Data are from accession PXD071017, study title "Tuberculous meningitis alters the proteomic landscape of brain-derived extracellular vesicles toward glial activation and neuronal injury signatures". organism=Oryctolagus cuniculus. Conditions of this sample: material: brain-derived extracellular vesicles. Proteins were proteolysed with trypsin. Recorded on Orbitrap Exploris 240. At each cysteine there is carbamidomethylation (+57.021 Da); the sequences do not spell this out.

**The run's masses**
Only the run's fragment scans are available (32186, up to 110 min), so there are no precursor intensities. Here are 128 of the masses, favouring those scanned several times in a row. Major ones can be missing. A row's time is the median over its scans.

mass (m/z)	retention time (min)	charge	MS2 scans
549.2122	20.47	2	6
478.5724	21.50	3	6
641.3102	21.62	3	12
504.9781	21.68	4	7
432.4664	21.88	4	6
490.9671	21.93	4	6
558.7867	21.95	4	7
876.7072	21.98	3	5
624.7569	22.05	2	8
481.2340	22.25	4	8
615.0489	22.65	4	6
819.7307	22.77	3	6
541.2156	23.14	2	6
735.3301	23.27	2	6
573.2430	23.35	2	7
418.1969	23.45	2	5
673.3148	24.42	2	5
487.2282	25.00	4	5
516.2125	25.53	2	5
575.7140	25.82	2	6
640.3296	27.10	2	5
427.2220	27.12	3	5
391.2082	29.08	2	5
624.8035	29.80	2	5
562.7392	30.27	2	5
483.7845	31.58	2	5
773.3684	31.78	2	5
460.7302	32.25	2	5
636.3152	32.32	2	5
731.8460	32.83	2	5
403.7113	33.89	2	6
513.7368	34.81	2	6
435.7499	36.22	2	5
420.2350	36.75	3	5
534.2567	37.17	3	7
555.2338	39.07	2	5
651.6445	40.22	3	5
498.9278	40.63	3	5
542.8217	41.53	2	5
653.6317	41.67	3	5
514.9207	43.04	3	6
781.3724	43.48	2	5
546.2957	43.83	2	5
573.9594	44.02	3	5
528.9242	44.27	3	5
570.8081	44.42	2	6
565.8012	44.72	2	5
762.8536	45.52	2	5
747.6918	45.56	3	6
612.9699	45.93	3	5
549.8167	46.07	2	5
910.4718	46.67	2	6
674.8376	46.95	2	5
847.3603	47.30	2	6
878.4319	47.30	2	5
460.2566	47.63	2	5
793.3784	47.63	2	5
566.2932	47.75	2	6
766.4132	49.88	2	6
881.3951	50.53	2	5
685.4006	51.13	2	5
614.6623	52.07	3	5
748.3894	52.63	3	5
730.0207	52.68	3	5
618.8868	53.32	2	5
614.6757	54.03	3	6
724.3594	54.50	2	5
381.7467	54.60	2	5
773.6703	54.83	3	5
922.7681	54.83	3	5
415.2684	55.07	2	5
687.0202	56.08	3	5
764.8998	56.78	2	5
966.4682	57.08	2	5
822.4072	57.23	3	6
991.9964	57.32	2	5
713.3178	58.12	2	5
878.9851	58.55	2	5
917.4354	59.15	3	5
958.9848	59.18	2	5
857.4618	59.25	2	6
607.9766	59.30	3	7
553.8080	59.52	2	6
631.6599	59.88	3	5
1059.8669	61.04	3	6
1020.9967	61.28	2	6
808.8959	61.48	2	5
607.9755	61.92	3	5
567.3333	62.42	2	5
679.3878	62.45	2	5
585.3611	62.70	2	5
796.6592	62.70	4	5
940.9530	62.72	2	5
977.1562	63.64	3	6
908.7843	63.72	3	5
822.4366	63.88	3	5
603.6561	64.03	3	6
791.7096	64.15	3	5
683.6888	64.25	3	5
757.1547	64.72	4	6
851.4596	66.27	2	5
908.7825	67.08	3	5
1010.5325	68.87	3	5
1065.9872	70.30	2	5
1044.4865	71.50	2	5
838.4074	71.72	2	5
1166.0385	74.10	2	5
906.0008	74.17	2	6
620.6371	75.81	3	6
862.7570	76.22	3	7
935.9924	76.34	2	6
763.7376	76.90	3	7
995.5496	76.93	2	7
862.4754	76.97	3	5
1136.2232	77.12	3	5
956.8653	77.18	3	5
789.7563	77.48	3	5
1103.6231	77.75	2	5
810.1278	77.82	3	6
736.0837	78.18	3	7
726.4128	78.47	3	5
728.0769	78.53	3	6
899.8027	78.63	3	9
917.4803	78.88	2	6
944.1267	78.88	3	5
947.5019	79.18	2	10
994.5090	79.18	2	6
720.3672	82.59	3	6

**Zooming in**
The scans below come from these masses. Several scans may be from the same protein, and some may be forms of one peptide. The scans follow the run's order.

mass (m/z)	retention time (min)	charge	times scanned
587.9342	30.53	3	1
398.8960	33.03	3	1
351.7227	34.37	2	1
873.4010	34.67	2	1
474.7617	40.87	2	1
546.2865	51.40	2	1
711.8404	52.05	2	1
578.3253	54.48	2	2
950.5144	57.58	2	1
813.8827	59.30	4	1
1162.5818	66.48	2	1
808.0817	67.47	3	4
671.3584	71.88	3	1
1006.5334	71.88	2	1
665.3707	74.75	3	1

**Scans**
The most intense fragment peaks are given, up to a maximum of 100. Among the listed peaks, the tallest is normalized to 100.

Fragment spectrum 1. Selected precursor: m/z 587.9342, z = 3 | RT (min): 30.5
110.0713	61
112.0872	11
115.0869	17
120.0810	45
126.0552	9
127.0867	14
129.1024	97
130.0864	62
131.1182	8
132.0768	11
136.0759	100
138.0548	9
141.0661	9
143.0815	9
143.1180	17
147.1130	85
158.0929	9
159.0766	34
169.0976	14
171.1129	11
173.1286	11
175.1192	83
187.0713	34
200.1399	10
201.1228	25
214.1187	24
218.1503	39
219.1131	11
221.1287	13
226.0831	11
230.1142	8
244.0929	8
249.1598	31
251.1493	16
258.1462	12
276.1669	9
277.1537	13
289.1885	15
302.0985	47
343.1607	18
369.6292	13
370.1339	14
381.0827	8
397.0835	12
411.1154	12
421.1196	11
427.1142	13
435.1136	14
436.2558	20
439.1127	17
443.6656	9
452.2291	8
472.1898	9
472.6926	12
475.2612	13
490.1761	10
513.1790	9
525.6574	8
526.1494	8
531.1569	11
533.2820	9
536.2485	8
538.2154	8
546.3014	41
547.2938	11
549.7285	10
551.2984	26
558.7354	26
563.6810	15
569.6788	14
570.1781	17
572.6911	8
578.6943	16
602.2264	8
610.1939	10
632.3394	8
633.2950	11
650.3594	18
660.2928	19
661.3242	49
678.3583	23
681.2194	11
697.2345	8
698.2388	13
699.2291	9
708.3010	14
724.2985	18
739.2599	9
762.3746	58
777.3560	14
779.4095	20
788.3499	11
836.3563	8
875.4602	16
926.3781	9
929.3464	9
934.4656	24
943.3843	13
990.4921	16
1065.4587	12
Suggested sequence: IHGGSVVEM(+15.99)QGDEMTR (confidence 99%)
From: Isocitrate dehydrogenase [NADP] (IDH1, G1SI20)
Assigned peaks: 175.1192 is y1, 276.1669 is y2, 536.2485 is y4, 708.3010 is y6, 836.3563 is y7, 251.1493 is b2, 452.2291 is b5, 551.2984 is b6, 650.3594 is b7, 779.4095 is b8, 158.0929 is y1-NH3, 533.2820 is b6-H2O, 632.3394 is b7-H2O, 110.0713 is imm H, 112.0872 is imm R-NH3

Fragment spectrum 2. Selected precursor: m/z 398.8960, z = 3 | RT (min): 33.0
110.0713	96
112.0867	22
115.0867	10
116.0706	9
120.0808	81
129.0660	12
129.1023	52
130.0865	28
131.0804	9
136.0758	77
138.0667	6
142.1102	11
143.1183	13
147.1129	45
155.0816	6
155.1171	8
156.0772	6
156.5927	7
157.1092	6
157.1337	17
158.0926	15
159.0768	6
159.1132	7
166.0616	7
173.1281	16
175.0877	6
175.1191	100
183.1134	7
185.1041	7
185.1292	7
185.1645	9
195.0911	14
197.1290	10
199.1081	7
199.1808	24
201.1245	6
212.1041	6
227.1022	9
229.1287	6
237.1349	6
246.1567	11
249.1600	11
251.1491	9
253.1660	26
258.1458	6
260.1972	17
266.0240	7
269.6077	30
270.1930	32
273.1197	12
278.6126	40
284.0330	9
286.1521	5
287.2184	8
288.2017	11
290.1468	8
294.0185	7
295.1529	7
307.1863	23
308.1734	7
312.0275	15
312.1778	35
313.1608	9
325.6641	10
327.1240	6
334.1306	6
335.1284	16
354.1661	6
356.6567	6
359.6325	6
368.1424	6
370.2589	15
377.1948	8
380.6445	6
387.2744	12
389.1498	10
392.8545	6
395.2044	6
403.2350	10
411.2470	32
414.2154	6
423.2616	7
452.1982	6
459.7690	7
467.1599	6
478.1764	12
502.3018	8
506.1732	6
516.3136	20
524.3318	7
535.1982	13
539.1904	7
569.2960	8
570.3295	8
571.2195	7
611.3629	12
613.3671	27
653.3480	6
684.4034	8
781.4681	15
Suggested sequence: YLHGLSIVHR (confidence 99%)
From: Serine/threonine-protein kinase DCLK2 (DCLK2, A0A5F9DA00)
Assigned peaks: 175.1191 is y1, 312.1778 is y2, 156.5927 is y2^2, 411.2470 is y3, 524.3318 is y4, 611.3629 is y5, 781.4681 is y7, 459.7690 is y8^2, 516.3136 is y9^2, 414.2154 is b3, 157.1092 is y1-H2O, 158.0926 is y1-NH3, 295.1529 is y2-NH3, 653.3480 is b6-H2O, 249.1600 is a2, 258.1458 is internal GLS, 308.1734 is internal LHG, 395.2044 is internal HGLS, 110.0713 is imm H, 112.0867 is imm R-NH3, 136.0758 is imm Y

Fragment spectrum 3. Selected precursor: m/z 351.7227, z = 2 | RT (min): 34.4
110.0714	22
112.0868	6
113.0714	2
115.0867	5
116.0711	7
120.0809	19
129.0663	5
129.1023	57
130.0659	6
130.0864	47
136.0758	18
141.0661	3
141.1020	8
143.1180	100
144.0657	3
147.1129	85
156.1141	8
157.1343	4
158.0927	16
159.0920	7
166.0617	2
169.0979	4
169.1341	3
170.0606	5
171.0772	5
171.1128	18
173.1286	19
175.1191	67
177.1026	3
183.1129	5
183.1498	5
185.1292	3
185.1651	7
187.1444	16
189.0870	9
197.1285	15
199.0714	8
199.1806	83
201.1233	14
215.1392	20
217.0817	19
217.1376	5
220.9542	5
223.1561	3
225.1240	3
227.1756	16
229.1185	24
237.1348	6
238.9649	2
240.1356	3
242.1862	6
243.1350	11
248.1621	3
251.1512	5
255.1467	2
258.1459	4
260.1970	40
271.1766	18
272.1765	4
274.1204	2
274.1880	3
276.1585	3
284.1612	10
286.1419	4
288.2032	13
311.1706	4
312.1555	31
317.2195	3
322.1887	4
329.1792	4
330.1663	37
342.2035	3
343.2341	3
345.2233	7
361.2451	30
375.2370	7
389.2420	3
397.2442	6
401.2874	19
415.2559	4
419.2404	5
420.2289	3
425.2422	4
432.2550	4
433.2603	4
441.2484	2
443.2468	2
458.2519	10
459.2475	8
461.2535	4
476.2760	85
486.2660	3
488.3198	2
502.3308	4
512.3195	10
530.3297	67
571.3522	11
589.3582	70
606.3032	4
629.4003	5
Suggested sequence: none found

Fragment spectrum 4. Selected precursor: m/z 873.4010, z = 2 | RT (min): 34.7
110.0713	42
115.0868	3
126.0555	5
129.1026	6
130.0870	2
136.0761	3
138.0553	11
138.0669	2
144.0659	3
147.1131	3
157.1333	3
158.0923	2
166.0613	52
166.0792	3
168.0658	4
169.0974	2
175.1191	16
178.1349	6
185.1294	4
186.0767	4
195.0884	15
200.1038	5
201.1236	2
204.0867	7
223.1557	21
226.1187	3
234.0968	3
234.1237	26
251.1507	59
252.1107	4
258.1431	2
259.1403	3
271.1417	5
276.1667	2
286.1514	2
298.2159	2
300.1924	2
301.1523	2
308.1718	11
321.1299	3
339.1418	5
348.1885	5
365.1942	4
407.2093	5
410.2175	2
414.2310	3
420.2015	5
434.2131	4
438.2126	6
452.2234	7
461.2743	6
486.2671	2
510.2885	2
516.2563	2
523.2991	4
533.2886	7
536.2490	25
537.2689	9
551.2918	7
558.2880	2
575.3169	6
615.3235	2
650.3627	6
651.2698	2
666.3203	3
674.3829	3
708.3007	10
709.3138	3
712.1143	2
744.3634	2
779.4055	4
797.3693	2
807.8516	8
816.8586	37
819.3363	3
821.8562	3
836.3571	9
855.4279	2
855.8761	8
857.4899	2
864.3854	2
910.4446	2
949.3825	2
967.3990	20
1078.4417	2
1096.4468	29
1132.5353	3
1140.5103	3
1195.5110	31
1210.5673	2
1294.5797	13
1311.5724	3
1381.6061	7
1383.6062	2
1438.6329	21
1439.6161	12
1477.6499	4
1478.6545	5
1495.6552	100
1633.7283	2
Compared with scan 1, the neutral mass is about 15.99 Da lighter. Recurring here: that scan's b6, b7, b8, y1, y2, y4, y6 and y7.
Suggested sequence: IHGGSVVEMQGDEMTR (confidence 99%)
From: Isocitrate dehydrogenase [NADP] (IDH1, G1SI20)
Assigned peaks: 175.1191 is y1, 276.1667 is y2, 407.2093 is y3, 536.2490 is y4, 708.3007 is y6, 836.3571 is y7, 967.3990 is y8, 1096.4468 is y9, 1195.5110 is y10, 1294.5797 is y11, 1381.6061 is y12, 1438.6329 is y13, 1495.6552 is y14, 816.8586 is y15^2, 251.1507 is b2, 308.1718 is b3, 365.1942 is b4, 452.2234 is b5, 551.2918 is b6, 650.3627 is b7, 779.4055 is b8, 910.4446 is b9, 158.0923 is y1-NH3, 259.1403 is y2-NH3, 819.3363 is y7-NH3, 949.3825 is y8-H2O, 1477.6499 is y14-H2O, 807.8516 is y15-H2O^2, 434.2131 is b5-H2O, 533.2886 is b6-H2O, 223.1557 is a2, 523.2991 is a6, 195.0884 is internal HG, 252.1107 is internal HGG, 301.1523 is internal GGSV, 339.1418 is internal HGGS, 110.0713 is imm H, 1478.6545 is y14-H2O M+1

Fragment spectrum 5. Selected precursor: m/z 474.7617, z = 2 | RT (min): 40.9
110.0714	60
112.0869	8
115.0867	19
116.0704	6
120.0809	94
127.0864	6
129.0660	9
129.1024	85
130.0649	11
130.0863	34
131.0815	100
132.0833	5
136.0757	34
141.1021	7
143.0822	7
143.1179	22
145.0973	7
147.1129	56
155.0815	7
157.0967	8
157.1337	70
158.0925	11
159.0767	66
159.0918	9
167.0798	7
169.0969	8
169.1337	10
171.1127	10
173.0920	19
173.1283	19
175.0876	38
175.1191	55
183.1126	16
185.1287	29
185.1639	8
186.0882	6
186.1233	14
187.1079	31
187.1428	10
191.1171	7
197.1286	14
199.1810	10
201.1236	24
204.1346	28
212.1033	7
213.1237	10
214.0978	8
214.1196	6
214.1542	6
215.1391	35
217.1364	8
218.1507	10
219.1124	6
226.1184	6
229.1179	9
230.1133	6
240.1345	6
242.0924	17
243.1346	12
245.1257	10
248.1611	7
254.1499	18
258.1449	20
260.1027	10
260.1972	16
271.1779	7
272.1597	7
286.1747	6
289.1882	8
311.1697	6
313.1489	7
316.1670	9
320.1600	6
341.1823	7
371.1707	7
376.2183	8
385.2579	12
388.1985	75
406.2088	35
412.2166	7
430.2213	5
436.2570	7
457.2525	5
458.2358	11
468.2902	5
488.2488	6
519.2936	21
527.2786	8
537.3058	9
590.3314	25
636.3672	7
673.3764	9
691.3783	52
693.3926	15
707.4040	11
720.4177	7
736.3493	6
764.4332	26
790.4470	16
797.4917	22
Suggested sequence: GTVWEKTK (confidence 60%)
Assigned peaks: 147.1129 is y1, 248.1611 is y2, 691.3783 is y5, 790.4470 is y6, 159.0767 is b2, 258.1449 is b3, 129.1024 is y1-H2O, 130.0863 is y1-NH3, 240.1345 is b3-H2O, 131.0815 is a2, 159.0918 is imm W, 132.0833 is a2 M+1

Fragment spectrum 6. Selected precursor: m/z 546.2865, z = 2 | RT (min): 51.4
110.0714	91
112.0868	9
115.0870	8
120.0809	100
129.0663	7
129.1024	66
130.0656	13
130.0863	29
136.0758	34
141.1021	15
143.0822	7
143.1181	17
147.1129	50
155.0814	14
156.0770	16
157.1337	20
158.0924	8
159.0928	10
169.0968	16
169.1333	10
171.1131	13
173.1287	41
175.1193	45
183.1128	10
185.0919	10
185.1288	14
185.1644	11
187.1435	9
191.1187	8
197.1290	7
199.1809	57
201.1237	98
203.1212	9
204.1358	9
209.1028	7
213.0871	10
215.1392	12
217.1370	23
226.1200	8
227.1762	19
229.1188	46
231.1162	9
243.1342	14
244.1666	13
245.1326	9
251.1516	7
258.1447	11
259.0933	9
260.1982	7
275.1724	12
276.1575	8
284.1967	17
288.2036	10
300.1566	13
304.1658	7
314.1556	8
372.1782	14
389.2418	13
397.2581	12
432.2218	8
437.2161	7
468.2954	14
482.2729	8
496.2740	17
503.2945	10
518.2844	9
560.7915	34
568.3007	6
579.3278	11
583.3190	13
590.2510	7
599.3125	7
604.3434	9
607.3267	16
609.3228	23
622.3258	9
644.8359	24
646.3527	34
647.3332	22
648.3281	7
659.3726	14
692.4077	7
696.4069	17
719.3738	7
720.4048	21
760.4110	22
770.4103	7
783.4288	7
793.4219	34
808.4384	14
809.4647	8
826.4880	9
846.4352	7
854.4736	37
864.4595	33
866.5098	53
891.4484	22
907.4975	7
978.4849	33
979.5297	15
Suggested sequence: ISMIEELEK (confidence 99%)
From: Lysine--tRNA ligase (KARS1, A0A5F9C713)
Assigned peaks: 147.1129 is y1, 276.1575 is y2, 389.2418 is y3, 518.2844 is y4, 647.3332 is y5, 760.4110 is y6, 891.4484 is y7, 978.4849 is y8, 201.1237 is b2, 129.1024 is y1-H2O, 130.0863 is y1-NH3, 258.1447 is y2-H2O, 183.1128 is b2-H2O, 314.1556 is b3-H2O, 173.1287 is a2, 304.1658 is a3, 372.1782 is internal IEE
Apparently also in the isolation window: ILGLLDAHLK, charge 2, m/z 546.84; its peaks: 227.1762 is b2, 260.1982 is y2, 284.1967 is b3, 397.2581 is y3, 468.2954 is y4, 583.3190 is y5, 696.4069 is y6, 866.5098 is y8

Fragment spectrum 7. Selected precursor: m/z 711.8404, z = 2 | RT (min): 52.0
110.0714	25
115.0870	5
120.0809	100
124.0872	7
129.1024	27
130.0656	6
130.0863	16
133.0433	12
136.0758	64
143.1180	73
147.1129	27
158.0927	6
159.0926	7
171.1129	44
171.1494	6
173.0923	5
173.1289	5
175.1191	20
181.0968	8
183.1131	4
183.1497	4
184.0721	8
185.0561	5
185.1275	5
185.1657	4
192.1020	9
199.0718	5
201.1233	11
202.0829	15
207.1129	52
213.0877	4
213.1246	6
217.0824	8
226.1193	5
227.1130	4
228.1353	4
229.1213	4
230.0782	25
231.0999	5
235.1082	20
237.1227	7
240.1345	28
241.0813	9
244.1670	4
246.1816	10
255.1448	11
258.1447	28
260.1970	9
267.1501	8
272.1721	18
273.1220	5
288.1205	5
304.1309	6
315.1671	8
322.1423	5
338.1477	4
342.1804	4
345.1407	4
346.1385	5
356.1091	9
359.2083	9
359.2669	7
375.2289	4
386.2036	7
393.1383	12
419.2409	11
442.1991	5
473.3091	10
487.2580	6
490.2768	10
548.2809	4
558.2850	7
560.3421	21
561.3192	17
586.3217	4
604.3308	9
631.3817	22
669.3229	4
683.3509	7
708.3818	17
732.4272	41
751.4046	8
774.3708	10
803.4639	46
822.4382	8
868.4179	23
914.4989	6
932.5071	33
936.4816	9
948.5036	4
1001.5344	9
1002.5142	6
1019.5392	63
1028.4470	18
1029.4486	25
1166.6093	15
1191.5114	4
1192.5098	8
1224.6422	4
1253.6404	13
Suggested sequence: EEDLNAFSAADLK (confidence 99%)
From: Leukotriene A(4) hydrolase (LTA4H, G1SP54)
Assigned peaks: 147.1129 is y1, 260.1970 is y2, 375.2289 is y3, 604.3308 is y6, 751.4046 is y7, 822.4382 is y8, 936.4816 is y9, 129.1024 is y1-H2O, 130.0863 is y1-NH3, 586.3217 is y6-H2O, 241.0813 is b2-H2O, 356.1091 is b3-H2O, 231.0999 is a2, 120.0809 is imm F
Apparently also in the isolation window: NDYCCFAAFPR, charge 2, m/z 710.79; its peaks: 175.1191 is y1, 230.0782 is b2, 272.1721 is y2, 419.2409 is y3, 490.2768 is y4, 561.3192 is y5, 708.3818 is y6, 868.4179 is y7, 1028.4470 is y8, 1191.5114 is y9

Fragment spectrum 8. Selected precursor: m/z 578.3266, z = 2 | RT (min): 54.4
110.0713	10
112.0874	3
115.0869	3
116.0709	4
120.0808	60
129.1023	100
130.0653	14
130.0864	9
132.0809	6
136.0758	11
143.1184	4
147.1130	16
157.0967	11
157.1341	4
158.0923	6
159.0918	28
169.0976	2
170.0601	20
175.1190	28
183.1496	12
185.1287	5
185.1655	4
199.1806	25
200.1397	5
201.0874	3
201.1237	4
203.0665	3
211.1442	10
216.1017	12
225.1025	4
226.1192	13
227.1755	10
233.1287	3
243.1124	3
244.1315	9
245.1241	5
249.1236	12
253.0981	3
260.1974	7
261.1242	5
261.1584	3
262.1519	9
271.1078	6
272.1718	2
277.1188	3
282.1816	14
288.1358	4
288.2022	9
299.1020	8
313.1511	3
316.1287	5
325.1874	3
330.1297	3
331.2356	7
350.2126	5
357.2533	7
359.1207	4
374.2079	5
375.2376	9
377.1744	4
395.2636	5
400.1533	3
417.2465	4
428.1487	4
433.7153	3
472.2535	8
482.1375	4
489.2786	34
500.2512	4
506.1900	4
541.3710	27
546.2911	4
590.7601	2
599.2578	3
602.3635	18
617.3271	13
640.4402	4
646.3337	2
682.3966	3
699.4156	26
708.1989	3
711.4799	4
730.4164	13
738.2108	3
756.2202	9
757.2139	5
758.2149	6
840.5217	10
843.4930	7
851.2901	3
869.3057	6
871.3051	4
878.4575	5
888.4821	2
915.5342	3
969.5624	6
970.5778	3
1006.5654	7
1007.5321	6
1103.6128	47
Suggested sequence: WEEAVPLALK (confidence 90%)
From: Leukotriene A(4) hydrolase (LTA4H, G1SP54)
Assigned peaks: 147.1130 is y1, 260.1974 is y2, 331.2356 is y3, 541.3710 is y5, 640.4402 is y6, 711.4799 is y7, 840.5217 is y8, 969.5624 is y9, 316.1287 is b2, 129.1023 is y1-H2O, 130.0864 is y1-NH3, 288.1358 is a2, 159.0918 is imm W
Apparently also in the isolation window: ILASDKPYILAEELR, charge 3, m/z 577.66; its peaks: 175.1190 is y1, 227.1755 is b2, 288.2022 is y2, 417.2465 is y3, 546.2911 is y4, 617.3271 is y5, 843.4930 is y7, 888.4821 is b8, 1103.6128 is y9

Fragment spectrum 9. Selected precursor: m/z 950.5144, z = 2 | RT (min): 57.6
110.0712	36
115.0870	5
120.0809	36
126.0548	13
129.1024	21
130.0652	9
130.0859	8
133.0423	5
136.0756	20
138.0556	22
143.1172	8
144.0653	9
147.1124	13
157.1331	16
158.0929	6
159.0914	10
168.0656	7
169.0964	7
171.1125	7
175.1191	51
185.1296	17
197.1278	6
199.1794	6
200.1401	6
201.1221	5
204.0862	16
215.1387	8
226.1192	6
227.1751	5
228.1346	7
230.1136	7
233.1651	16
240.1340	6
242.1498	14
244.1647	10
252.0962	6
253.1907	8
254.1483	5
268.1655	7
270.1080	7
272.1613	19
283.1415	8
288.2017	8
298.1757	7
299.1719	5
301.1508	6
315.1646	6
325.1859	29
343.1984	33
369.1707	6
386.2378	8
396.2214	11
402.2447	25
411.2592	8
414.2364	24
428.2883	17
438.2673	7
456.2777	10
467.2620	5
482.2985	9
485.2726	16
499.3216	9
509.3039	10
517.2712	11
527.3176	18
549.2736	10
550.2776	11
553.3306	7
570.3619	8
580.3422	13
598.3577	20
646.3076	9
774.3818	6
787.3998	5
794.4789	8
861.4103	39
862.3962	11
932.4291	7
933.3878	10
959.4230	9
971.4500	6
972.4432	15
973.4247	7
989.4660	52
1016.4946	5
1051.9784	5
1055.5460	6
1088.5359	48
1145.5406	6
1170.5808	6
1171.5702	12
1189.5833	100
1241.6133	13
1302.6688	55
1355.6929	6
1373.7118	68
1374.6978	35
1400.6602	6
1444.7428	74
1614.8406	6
Suggested sequence: ALTGIAALTVQSQEDNLR (confidence 99%)
From: Leukotriene A(4) hydrolase (LTA4H, G1SP54)
Assigned peaks: 175.1191 is y1, 288.2017 is y2, 402.2447 is y3, 517.2712 is y4, 646.3076 is y5, 774.3818 is y6, 861.4103 is y7, 989.4660 is y8, 1088.5359 is y9, 1189.5833 is y10, 1302.6688 is y11, 1373.7118 is y12, 1444.7428 is y13, 1614.8406 is y15, 185.1296 is b2, 343.1984 is b4, 456.2777 is b5, 527.3176 is b6, 598.3577 is b7, 158.0929 is y1-NH3, 971.4500 is y8-H2O, 972.4432 is y8-NH3, 1171.5702 is y10-H2O, 1355.6929 is y12-H2O, 268.1655 is b3-H2O, 325.1859 is b4-H2O, 438.2673 is b5-H2O, 509.3039 is b6-H2O, 580.3422 is b7-H2O, 794.4789 is b9-H2O, 157.1331 is a2, 428.2883 is a5, 499.3216 is a6, 570.3619 is a7, 143.1172 is internal GI-CO, 171.1125 is internal GI, 197.1278 is internal LT-H2O, 200.1401 is internal VQ-CO, 201.1221 is internal TV, 215.1387 is internal LT, 228.1346 is internal VQ, 242.1498 is internal GIA, 254.1483 is internal LTG-H2O, 272.1613 is internal LTG, 315.1646 is internal VQS

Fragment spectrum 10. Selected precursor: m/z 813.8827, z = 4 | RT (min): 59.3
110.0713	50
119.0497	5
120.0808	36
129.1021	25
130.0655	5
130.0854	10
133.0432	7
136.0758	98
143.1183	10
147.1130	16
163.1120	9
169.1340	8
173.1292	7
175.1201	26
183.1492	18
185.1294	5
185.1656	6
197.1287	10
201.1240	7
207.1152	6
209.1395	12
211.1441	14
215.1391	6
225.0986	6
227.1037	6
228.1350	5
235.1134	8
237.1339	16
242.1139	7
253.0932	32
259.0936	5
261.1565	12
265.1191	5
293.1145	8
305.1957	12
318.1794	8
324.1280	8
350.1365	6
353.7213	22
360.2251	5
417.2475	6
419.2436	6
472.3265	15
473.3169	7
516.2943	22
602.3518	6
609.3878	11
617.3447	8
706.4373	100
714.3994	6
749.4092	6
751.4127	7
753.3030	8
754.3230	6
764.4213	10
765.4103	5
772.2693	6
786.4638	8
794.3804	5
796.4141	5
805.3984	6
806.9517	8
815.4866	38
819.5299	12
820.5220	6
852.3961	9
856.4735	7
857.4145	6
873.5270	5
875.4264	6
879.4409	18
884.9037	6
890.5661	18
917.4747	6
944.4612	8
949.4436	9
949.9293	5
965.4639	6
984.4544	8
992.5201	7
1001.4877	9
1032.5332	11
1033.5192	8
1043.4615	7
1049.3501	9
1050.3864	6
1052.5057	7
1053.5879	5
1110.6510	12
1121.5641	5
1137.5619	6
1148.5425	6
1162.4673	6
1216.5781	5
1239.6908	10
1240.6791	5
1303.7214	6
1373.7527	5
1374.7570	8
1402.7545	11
Suggested sequence: HVTGGYTVTYHPDGPEGQAYEIDFTPPFR at M+1 (confidence 90%)
From: Lysine--tRNA ligase (KARS1, A0A5F9C713)
Assigned peaks: 175.1201 is y1, 419.2436 is y3, 516.2943 is y4, 617.3447 is y5, 764.4213 is y6, 879.4409 is y7, 992.5201 is y8, 1121.5641 is y9, 237.1339 is b2, 1216.5781 is b11, 884.9037 is b17^2, 984.4544 is b19^2, 875.4264 is y15-NH3^2, 209.1395 is a2, 110.0713 is imm H, 120.0808 is imm F, 136.0758 is imm Y

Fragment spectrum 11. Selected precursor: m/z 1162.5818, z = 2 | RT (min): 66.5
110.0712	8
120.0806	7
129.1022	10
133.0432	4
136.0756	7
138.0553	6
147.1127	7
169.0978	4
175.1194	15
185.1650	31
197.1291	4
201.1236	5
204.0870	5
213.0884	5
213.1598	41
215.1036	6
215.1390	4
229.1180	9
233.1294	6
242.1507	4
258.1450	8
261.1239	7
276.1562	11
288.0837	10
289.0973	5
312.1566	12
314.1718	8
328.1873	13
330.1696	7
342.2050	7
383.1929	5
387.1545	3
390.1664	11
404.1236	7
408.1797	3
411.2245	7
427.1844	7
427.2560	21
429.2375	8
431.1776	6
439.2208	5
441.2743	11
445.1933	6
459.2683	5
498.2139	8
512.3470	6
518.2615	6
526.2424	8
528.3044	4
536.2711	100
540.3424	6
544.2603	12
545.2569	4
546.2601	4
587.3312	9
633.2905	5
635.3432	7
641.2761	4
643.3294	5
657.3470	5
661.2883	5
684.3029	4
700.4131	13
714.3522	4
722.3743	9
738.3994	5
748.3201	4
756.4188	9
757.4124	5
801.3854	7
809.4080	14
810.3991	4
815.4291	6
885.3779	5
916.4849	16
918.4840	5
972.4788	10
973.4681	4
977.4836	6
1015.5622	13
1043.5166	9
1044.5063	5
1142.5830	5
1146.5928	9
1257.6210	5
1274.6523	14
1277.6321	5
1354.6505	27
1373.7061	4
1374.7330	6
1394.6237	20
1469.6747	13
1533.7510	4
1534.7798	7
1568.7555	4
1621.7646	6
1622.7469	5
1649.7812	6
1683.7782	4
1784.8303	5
Suggested sequence: LVVDLTDVDPDVAYSSVPYEK (confidence 99%)
From: Leukotriene A(4) hydrolase (LTA4H, G1SP54)
Assigned peaks: 147.1127 is y1, 276.1562 is y2, 439.2208 is y3, 536.2711 is y4, 635.3432 is y5, 722.3743 is y6, 809.4080 is y7, 972.4788 is y8, 1043.5166 is y9, 1142.5830 is y10, 1257.6210 is y11, 1354.6505 is y12, 1469.6747 is y13, 1568.7555 is y14, 1683.7782 is y15, 1784.8303 is y16, 213.1598 is b2, 427.2560 is b4, 540.3424 is b5, 756.4188 is b7, 129.1022 is y1-H2O, 258.1450 is y2-H2O, 518.2615 is y4-H2O, 738.3994 is b7-H2O, 185.1650 is a2, 512.3470 is a5, 197.1291 is internal VP, 201.1236 is internal DL-CO, 213.0884 is internal DP, 215.1036 is internal VD, 215.1390 is internal LT, 229.1180 is internal DL, 233.1294 is internal PY-CO, 261.1239 is internal PY, 312.1566 is internal VDP, 314.1718 is internal VVD, 328.1873 is internal VDL, 330.1696 is internal DLT, 383.1929 is internal PDVA, 390.1664 is internal PYE, 427.1844 is internal DVDP, 429.2375 is internal VDLT, 431.1776 is internal TDVD, 445.1933 is internal DLTD, 546.2601 is internal PDVAY, 633.2905 is internal PDVAYS, 136.0756 is imm Y

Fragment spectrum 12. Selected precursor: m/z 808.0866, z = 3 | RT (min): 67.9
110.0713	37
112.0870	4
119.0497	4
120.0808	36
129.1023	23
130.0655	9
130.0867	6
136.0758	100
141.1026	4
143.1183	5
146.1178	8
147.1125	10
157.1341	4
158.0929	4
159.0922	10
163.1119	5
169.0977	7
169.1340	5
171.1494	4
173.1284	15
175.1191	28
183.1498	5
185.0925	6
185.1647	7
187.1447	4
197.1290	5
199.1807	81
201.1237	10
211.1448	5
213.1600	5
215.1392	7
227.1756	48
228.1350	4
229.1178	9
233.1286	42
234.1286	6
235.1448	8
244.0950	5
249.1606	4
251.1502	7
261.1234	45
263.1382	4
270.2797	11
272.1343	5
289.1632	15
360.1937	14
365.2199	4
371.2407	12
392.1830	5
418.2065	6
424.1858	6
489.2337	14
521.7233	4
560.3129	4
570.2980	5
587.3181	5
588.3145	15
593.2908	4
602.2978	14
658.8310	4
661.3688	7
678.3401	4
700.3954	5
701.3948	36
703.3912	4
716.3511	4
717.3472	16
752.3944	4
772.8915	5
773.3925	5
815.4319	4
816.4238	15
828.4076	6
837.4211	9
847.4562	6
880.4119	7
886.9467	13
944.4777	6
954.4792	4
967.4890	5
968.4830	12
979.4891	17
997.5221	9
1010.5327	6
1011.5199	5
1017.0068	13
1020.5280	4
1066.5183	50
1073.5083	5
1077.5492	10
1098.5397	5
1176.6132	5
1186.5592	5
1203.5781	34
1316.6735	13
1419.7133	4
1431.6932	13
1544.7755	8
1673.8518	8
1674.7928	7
Suggested sequence: LIYPYVELDLHSYDLGIENR (confidence 90%)
From: Isocitrate dehydrogenase [NADP] (IDH1, G1SI20)
Assigned peaks: 175.1191 is y1, 289.1632 is y2, 418.2065 is y3, 588.3145 is y5, 701.3948 is y6, 816.4238 is y7, 979.4891 is y8, 1066.5183 is y9, 1203.5781 is y10, 602.2978 is y10^2, 1316.6735 is y11, 658.8310 is y11^2, 1431.6932 is y12, 716.3511 is y12^2, 1544.7755 is y13, 772.8915 is y13^2, 837.4211 is y14^2, 886.9467 is y15^2, 968.4830 is y16^2, 1017.0068 is y17^2, 678.3401 is y17^3, 1098.5397 is y18^2, 227.1756 is b2, 158.0929 is y1-NH3, 272.1343 is y2-NH3, 570.2980 is y5-H2O, 1186.5592 is y10-NH3, 593.2908 is y10-H2O^2, 828.4076 is y14-H2O^2, 199.1807 is a2, 201.1237 is internal VE-CO, 229.1178 is internal VE, 233.1286 is internal YP-CO, 235.1448 is internal YV-CO, 244.0950 is internal EN, 251.1502 is internal LH, 261.1234 is internal YP, 263.1382 is internal YV, 360.1937 is internal PYV, 392.1830 is internal YVE, 424.1858 is internal YPY, 489.2337 is internal PYVE, 717.3472 is internal PYVELD, 110.0713 is imm H, 112.0870 is imm R-NH3, 136.0758 is imm Y, 773.3925 is y13^2 M+1

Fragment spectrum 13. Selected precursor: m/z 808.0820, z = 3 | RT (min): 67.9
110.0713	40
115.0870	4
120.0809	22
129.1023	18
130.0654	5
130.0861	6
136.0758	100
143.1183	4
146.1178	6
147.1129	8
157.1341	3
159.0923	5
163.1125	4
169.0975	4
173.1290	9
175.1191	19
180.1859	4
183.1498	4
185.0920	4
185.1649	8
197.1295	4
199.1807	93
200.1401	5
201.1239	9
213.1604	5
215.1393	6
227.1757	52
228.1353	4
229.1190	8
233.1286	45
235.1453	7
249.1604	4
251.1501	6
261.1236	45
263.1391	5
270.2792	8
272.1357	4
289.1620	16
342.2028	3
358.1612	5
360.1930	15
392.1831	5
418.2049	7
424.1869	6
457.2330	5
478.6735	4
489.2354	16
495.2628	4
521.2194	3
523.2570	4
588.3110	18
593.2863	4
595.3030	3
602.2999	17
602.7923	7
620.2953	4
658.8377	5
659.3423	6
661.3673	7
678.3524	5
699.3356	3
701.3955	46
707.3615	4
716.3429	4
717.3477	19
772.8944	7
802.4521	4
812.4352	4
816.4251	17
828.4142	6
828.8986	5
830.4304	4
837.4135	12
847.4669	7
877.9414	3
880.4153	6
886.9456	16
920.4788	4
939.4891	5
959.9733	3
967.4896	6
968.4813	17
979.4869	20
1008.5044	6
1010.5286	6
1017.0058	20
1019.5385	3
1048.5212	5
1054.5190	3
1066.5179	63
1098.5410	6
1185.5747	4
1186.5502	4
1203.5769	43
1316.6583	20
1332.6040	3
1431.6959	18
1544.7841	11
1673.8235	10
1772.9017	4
The same precursor as scan 12 and at about the same time. Shared peaks include that scan's y12^2, y13, y13^2, y14^2, y15^2, y16^2, y17^2 and y18^2.
Suggested sequence: LIYPYVELDLHSYDLGIENR (confidence 99%)
From: Isocitrate dehydrogenase [NADP] (IDH1, G1SI20)
Assigned peaks: 175.1191 is y1, 289.1620 is y2, 418.2049 is y3, 588.3110 is y5, 701.3955 is y6, 816.4251 is y7, 979.4869 is y8, 1066.5179 is y9, 1203.5769 is y10, 602.2999 is y10^2, 1316.6583 is y11, 658.8377 is y11^2, 1431.6959 is y12, 716.3429 is y12^2, 1544.7841 is y13, 772.8944 is y13^2, 1673.8235 is y14, 837.4135 is y14^2, 1772.9017 is y15, 886.9456 is y15^2, 968.4813 is y16^2, 1017.0058 is y17^2, 1098.5410 is y18^2, 227.1757 is b2, 272.1357 is y2-NH3, 1048.5212 is y9-H2O, 1185.5747 is y10-H2O, 1186.5502 is y10-NH3, 593.2863 is y10-H2O^2, 828.4142 is y14-H2O^2, 828.8986 is y14-NH3^2, 877.9414 is y15-H2O^2, 959.9733 is y16-NH3^2, 1008.5044 is y17-NH3^2, 199.1807 is a2, 201.1239 is internal VE-CO, 229.1190 is internal VE, 233.1286 is internal YP-CO, 235.1453 is internal YV-CO, 251.1501 is internal LH, 261.1236 is internal YP, 263.1391 is internal YV, 342.2028 is internal VEL, 358.1612 is internal ELD, 360.1930 is internal PYV, 392.1831 is internal YVE, 424.1869 is internal YPY, 457.2330 is internal VELD, 489.2354 is internal PYVE, 523.2570 is internal YPYV, 717.3477 is internal PYVELD, 110.0713 is imm H, 136.0758 is imm Y, 659.3423 is y11^2 M+1

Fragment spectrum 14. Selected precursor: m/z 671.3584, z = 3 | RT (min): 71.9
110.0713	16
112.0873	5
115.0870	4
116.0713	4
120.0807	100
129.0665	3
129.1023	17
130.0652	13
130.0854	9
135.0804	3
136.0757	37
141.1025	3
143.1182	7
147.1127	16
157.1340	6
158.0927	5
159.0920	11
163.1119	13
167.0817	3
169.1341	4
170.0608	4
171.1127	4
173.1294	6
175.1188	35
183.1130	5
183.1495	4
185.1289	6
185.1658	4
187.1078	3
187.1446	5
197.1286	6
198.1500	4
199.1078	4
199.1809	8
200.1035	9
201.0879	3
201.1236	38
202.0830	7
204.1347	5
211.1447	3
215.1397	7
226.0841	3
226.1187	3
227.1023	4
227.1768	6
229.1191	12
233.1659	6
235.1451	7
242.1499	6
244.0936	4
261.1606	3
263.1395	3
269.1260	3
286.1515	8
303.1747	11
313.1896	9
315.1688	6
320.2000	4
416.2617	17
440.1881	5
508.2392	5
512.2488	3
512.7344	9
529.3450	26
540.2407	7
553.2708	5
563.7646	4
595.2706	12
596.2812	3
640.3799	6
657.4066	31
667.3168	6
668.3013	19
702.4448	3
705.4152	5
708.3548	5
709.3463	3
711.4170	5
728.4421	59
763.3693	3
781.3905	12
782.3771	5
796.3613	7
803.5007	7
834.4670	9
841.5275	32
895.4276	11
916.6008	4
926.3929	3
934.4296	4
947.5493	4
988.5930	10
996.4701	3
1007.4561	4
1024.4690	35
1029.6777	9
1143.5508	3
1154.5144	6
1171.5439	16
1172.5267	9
Suggested sequence: DLSSHQLNEFLAQLLQR (confidence 99%)
From: Leukotriene A(4) hydrolase (LTA4H, G1SP54)
Assigned peaks: 175.1188 is y1, 303.1747 is y2, 416.2617 is y3, 529.3450 is y4, 657.4066 is y5, 728.4421 is y6, 841.5275 is y7, 988.5930 is y8, 229.1191 is b2, 540.2407 is b5, 668.3013 is b6, 781.3905 is b7, 895.4276 is b8, 1024.4690 is b9, 512.7344 is b9^2, 1171.5439 is b10, 158.0927 is y1-NH3, 286.1515 is y2-NH3, 640.3799 is y5-NH3, 711.4170 is y6-NH3, 763.3693 is b7-H2O, 1154.5144 is b10-NH3, 201.1236 is a2, 512.2488 is a5, 996.4701 is a9, 1143.5508 is a10, 157.1340 is internal LA-CO, 185.1289 is internal LA, 199.1809 is internal LL-CO, 200.1035 is internal AQ, 226.0841 is internal NE-H2O, 227.1768 is internal LL, 233.1659 is internal FL-CO, 242.1499 is internal QL, 244.0936 is internal NE, 261.1606 is internal FL, 313.1896 is internal LAQ, 440.1881 is internal SSHQ, 110.0713 is imm H, 112.0873 is imm R-NH3, 120.0807 is imm F

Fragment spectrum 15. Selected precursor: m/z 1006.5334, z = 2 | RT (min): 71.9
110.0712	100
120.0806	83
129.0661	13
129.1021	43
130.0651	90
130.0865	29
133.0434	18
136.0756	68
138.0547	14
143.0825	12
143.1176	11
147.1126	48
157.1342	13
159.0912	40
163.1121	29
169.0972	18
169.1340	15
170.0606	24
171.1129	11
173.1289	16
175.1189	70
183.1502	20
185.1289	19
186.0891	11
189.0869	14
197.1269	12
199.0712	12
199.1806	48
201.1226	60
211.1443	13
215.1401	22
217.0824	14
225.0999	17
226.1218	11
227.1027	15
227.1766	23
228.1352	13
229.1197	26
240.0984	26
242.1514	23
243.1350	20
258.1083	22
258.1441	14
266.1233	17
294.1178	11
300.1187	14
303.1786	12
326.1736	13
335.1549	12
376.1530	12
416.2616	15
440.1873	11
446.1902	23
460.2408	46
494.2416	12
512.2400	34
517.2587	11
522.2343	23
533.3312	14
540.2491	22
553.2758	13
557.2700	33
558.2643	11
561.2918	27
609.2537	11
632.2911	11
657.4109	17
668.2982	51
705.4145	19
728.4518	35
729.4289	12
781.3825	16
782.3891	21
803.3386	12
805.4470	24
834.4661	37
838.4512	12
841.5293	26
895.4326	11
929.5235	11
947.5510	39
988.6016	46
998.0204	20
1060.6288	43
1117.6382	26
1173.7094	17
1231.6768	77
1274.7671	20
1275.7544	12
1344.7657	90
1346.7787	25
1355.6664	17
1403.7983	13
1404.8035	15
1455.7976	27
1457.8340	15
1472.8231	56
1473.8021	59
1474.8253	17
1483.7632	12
The same neutral mass as scan 14, at another charge and at about the same time. Recurring here: that scan's b8, y1, y2, y3, y5, y6, y7 and y8.
Suggested sequence: DLSSHQLNEFLAQLLQR (confidence 99%)
From: Leukotriene A(4) hydrolase (LTA4H, G1SP54)
Assigned peaks: 175.1189 is y1, 303.1786 is y2, 416.2616 is y3, 657.4109 is y5, 728.4518 is y6, 841.5293 is y7, 988.6016 is y8, 1117.6382 is y9, 1231.6768 is y10, 1344.7657 is y11, 1472.8231 is y12, 805.4470 is y13^2, 229.1197 is b2, 540.2491 is b5, 668.2982 is b6, 781.3825 is b7, 895.4326 is b8, 1355.6664 is b12, 1455.7976 is y12-NH3, 522.2343 is b5-H2O, 201.1226 is a2, 998.0204 is precursor-NH3^2, 440.1873 is internal SSHQ, 110.0712 is imm H, 120.0806 is imm F
Apparently also in the isolation window: TSEQYETLLIETASSLVK, charge 2, m/z 1006.52; its peaks: 147.1126 is y1, 189.0869 is b2, 446.1902 is b4, 533.3312 is y5, 609.2537 is b5, 705.4145 is y7, 1060.6288 is y10, 1173.7094 is y11, 1274.7671 is y12, 1403.7983 is y13

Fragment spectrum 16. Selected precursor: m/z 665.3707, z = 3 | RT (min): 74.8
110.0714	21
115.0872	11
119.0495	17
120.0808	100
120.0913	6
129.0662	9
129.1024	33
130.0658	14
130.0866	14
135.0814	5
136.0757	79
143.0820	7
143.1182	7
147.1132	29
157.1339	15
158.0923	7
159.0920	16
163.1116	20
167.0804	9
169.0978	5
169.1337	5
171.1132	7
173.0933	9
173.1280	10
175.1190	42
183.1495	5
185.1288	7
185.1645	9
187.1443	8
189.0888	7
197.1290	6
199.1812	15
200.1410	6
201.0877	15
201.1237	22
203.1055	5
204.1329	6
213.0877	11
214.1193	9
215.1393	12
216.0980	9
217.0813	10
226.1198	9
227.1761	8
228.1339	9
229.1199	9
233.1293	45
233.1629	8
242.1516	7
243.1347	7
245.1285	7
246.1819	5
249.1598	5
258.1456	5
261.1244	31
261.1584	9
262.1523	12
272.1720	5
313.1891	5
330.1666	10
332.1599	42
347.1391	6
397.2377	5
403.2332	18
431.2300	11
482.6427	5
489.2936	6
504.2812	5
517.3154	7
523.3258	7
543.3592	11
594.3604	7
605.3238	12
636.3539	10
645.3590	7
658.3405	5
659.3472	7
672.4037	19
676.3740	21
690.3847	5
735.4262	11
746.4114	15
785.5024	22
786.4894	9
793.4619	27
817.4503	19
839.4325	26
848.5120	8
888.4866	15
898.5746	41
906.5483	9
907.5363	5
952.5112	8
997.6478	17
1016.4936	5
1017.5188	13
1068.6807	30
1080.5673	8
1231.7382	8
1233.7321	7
Suggested sequence: APGALLAAAGLAEAATEIVER (confidence 90%)
From: Vacuolar protein sorting-associated protein 51 homolog (VPS51, G1SE49)
Assigned peaks: 175.1190 is y1, 403.2332 is y3, 645.3590 is y5, 746.4114 is y6, 817.4503 is y7, 888.4866 is y8, 1017.5188 is y9, 169.0978 is b2, 226.1198 is b3, 523.3258 is b6, 594.3604 is b7, 793.4619 is b10, 906.5483 is b11, 158.0923 is y1-NH3
Apparently also in the isolation window: TDLLSQMQQLYATLESR, charge 3, m/z 666.34; its peaks: 217.0813 is b2, 262.1523 is y2, 330.1666 is b3, 504.2812 is y4, 605.3238 is y5, 658.3405 is b6, 839.4325 is y7, 952.5112 is y8, 1080.5673 is y9

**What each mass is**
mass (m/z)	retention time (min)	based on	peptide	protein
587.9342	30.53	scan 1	IHGGSVVEM(+15.99)QGDEMTR	IDH1
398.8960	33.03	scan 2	YLHGLSIVHR	DCLK2
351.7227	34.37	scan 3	unknown	-
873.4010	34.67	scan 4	IHGGSVVEMQGDEMTR	IDH1
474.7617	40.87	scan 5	GTVWEKTK (uncertain)	-
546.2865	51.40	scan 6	ISMIEELEK	KARS1
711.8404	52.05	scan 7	EEDLNAFSAADLK	LTA4H
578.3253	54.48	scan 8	WEEAVPLALK	LTA4H
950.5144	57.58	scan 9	ALTGIAALTVQSQEDNLR	LTA4H
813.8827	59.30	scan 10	HVTGGYTVTYHPDGPEGQAYEIDFTPPFR at M+1	KARS1
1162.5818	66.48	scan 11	LVVDLTDVDPDVAYSSVPYEK	LTA4H
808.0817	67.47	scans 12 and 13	LIYPYVELDLHSYDLGIENR	IDH1
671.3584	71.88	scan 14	DLSSHQLNEFLAQLLQR	LTA4H
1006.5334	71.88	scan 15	DLSSHQLNEFLAQLLQR	LTA4H
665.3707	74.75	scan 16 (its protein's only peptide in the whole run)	APGALLAAAGLAEAATEIVER	VPS51 (rests on one peptide)

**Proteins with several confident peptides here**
- Scans 1, 4, 12 and 13: 2 peptides of Isocitrate dehydrogenase [NADP] (IDH1, G1SI20). These scans cover residues 5-20 and 30-49 of its 440 residues.
- Scans 6 and 10: 2 peptides of Lysine--tRNA ligase (KARS1, A0A5F9C713). These scans cover residues 391-419 and 421-429 of its 624 residues.
- Scans 7, 8, 9, 11, 14 and 15: 5 peptides of Leukotriene A(4) hydrolase (LTA4H, G1SP54). These scans cover residues 34-51, 366-386, 481-510 and 548-557 of its 611 residues.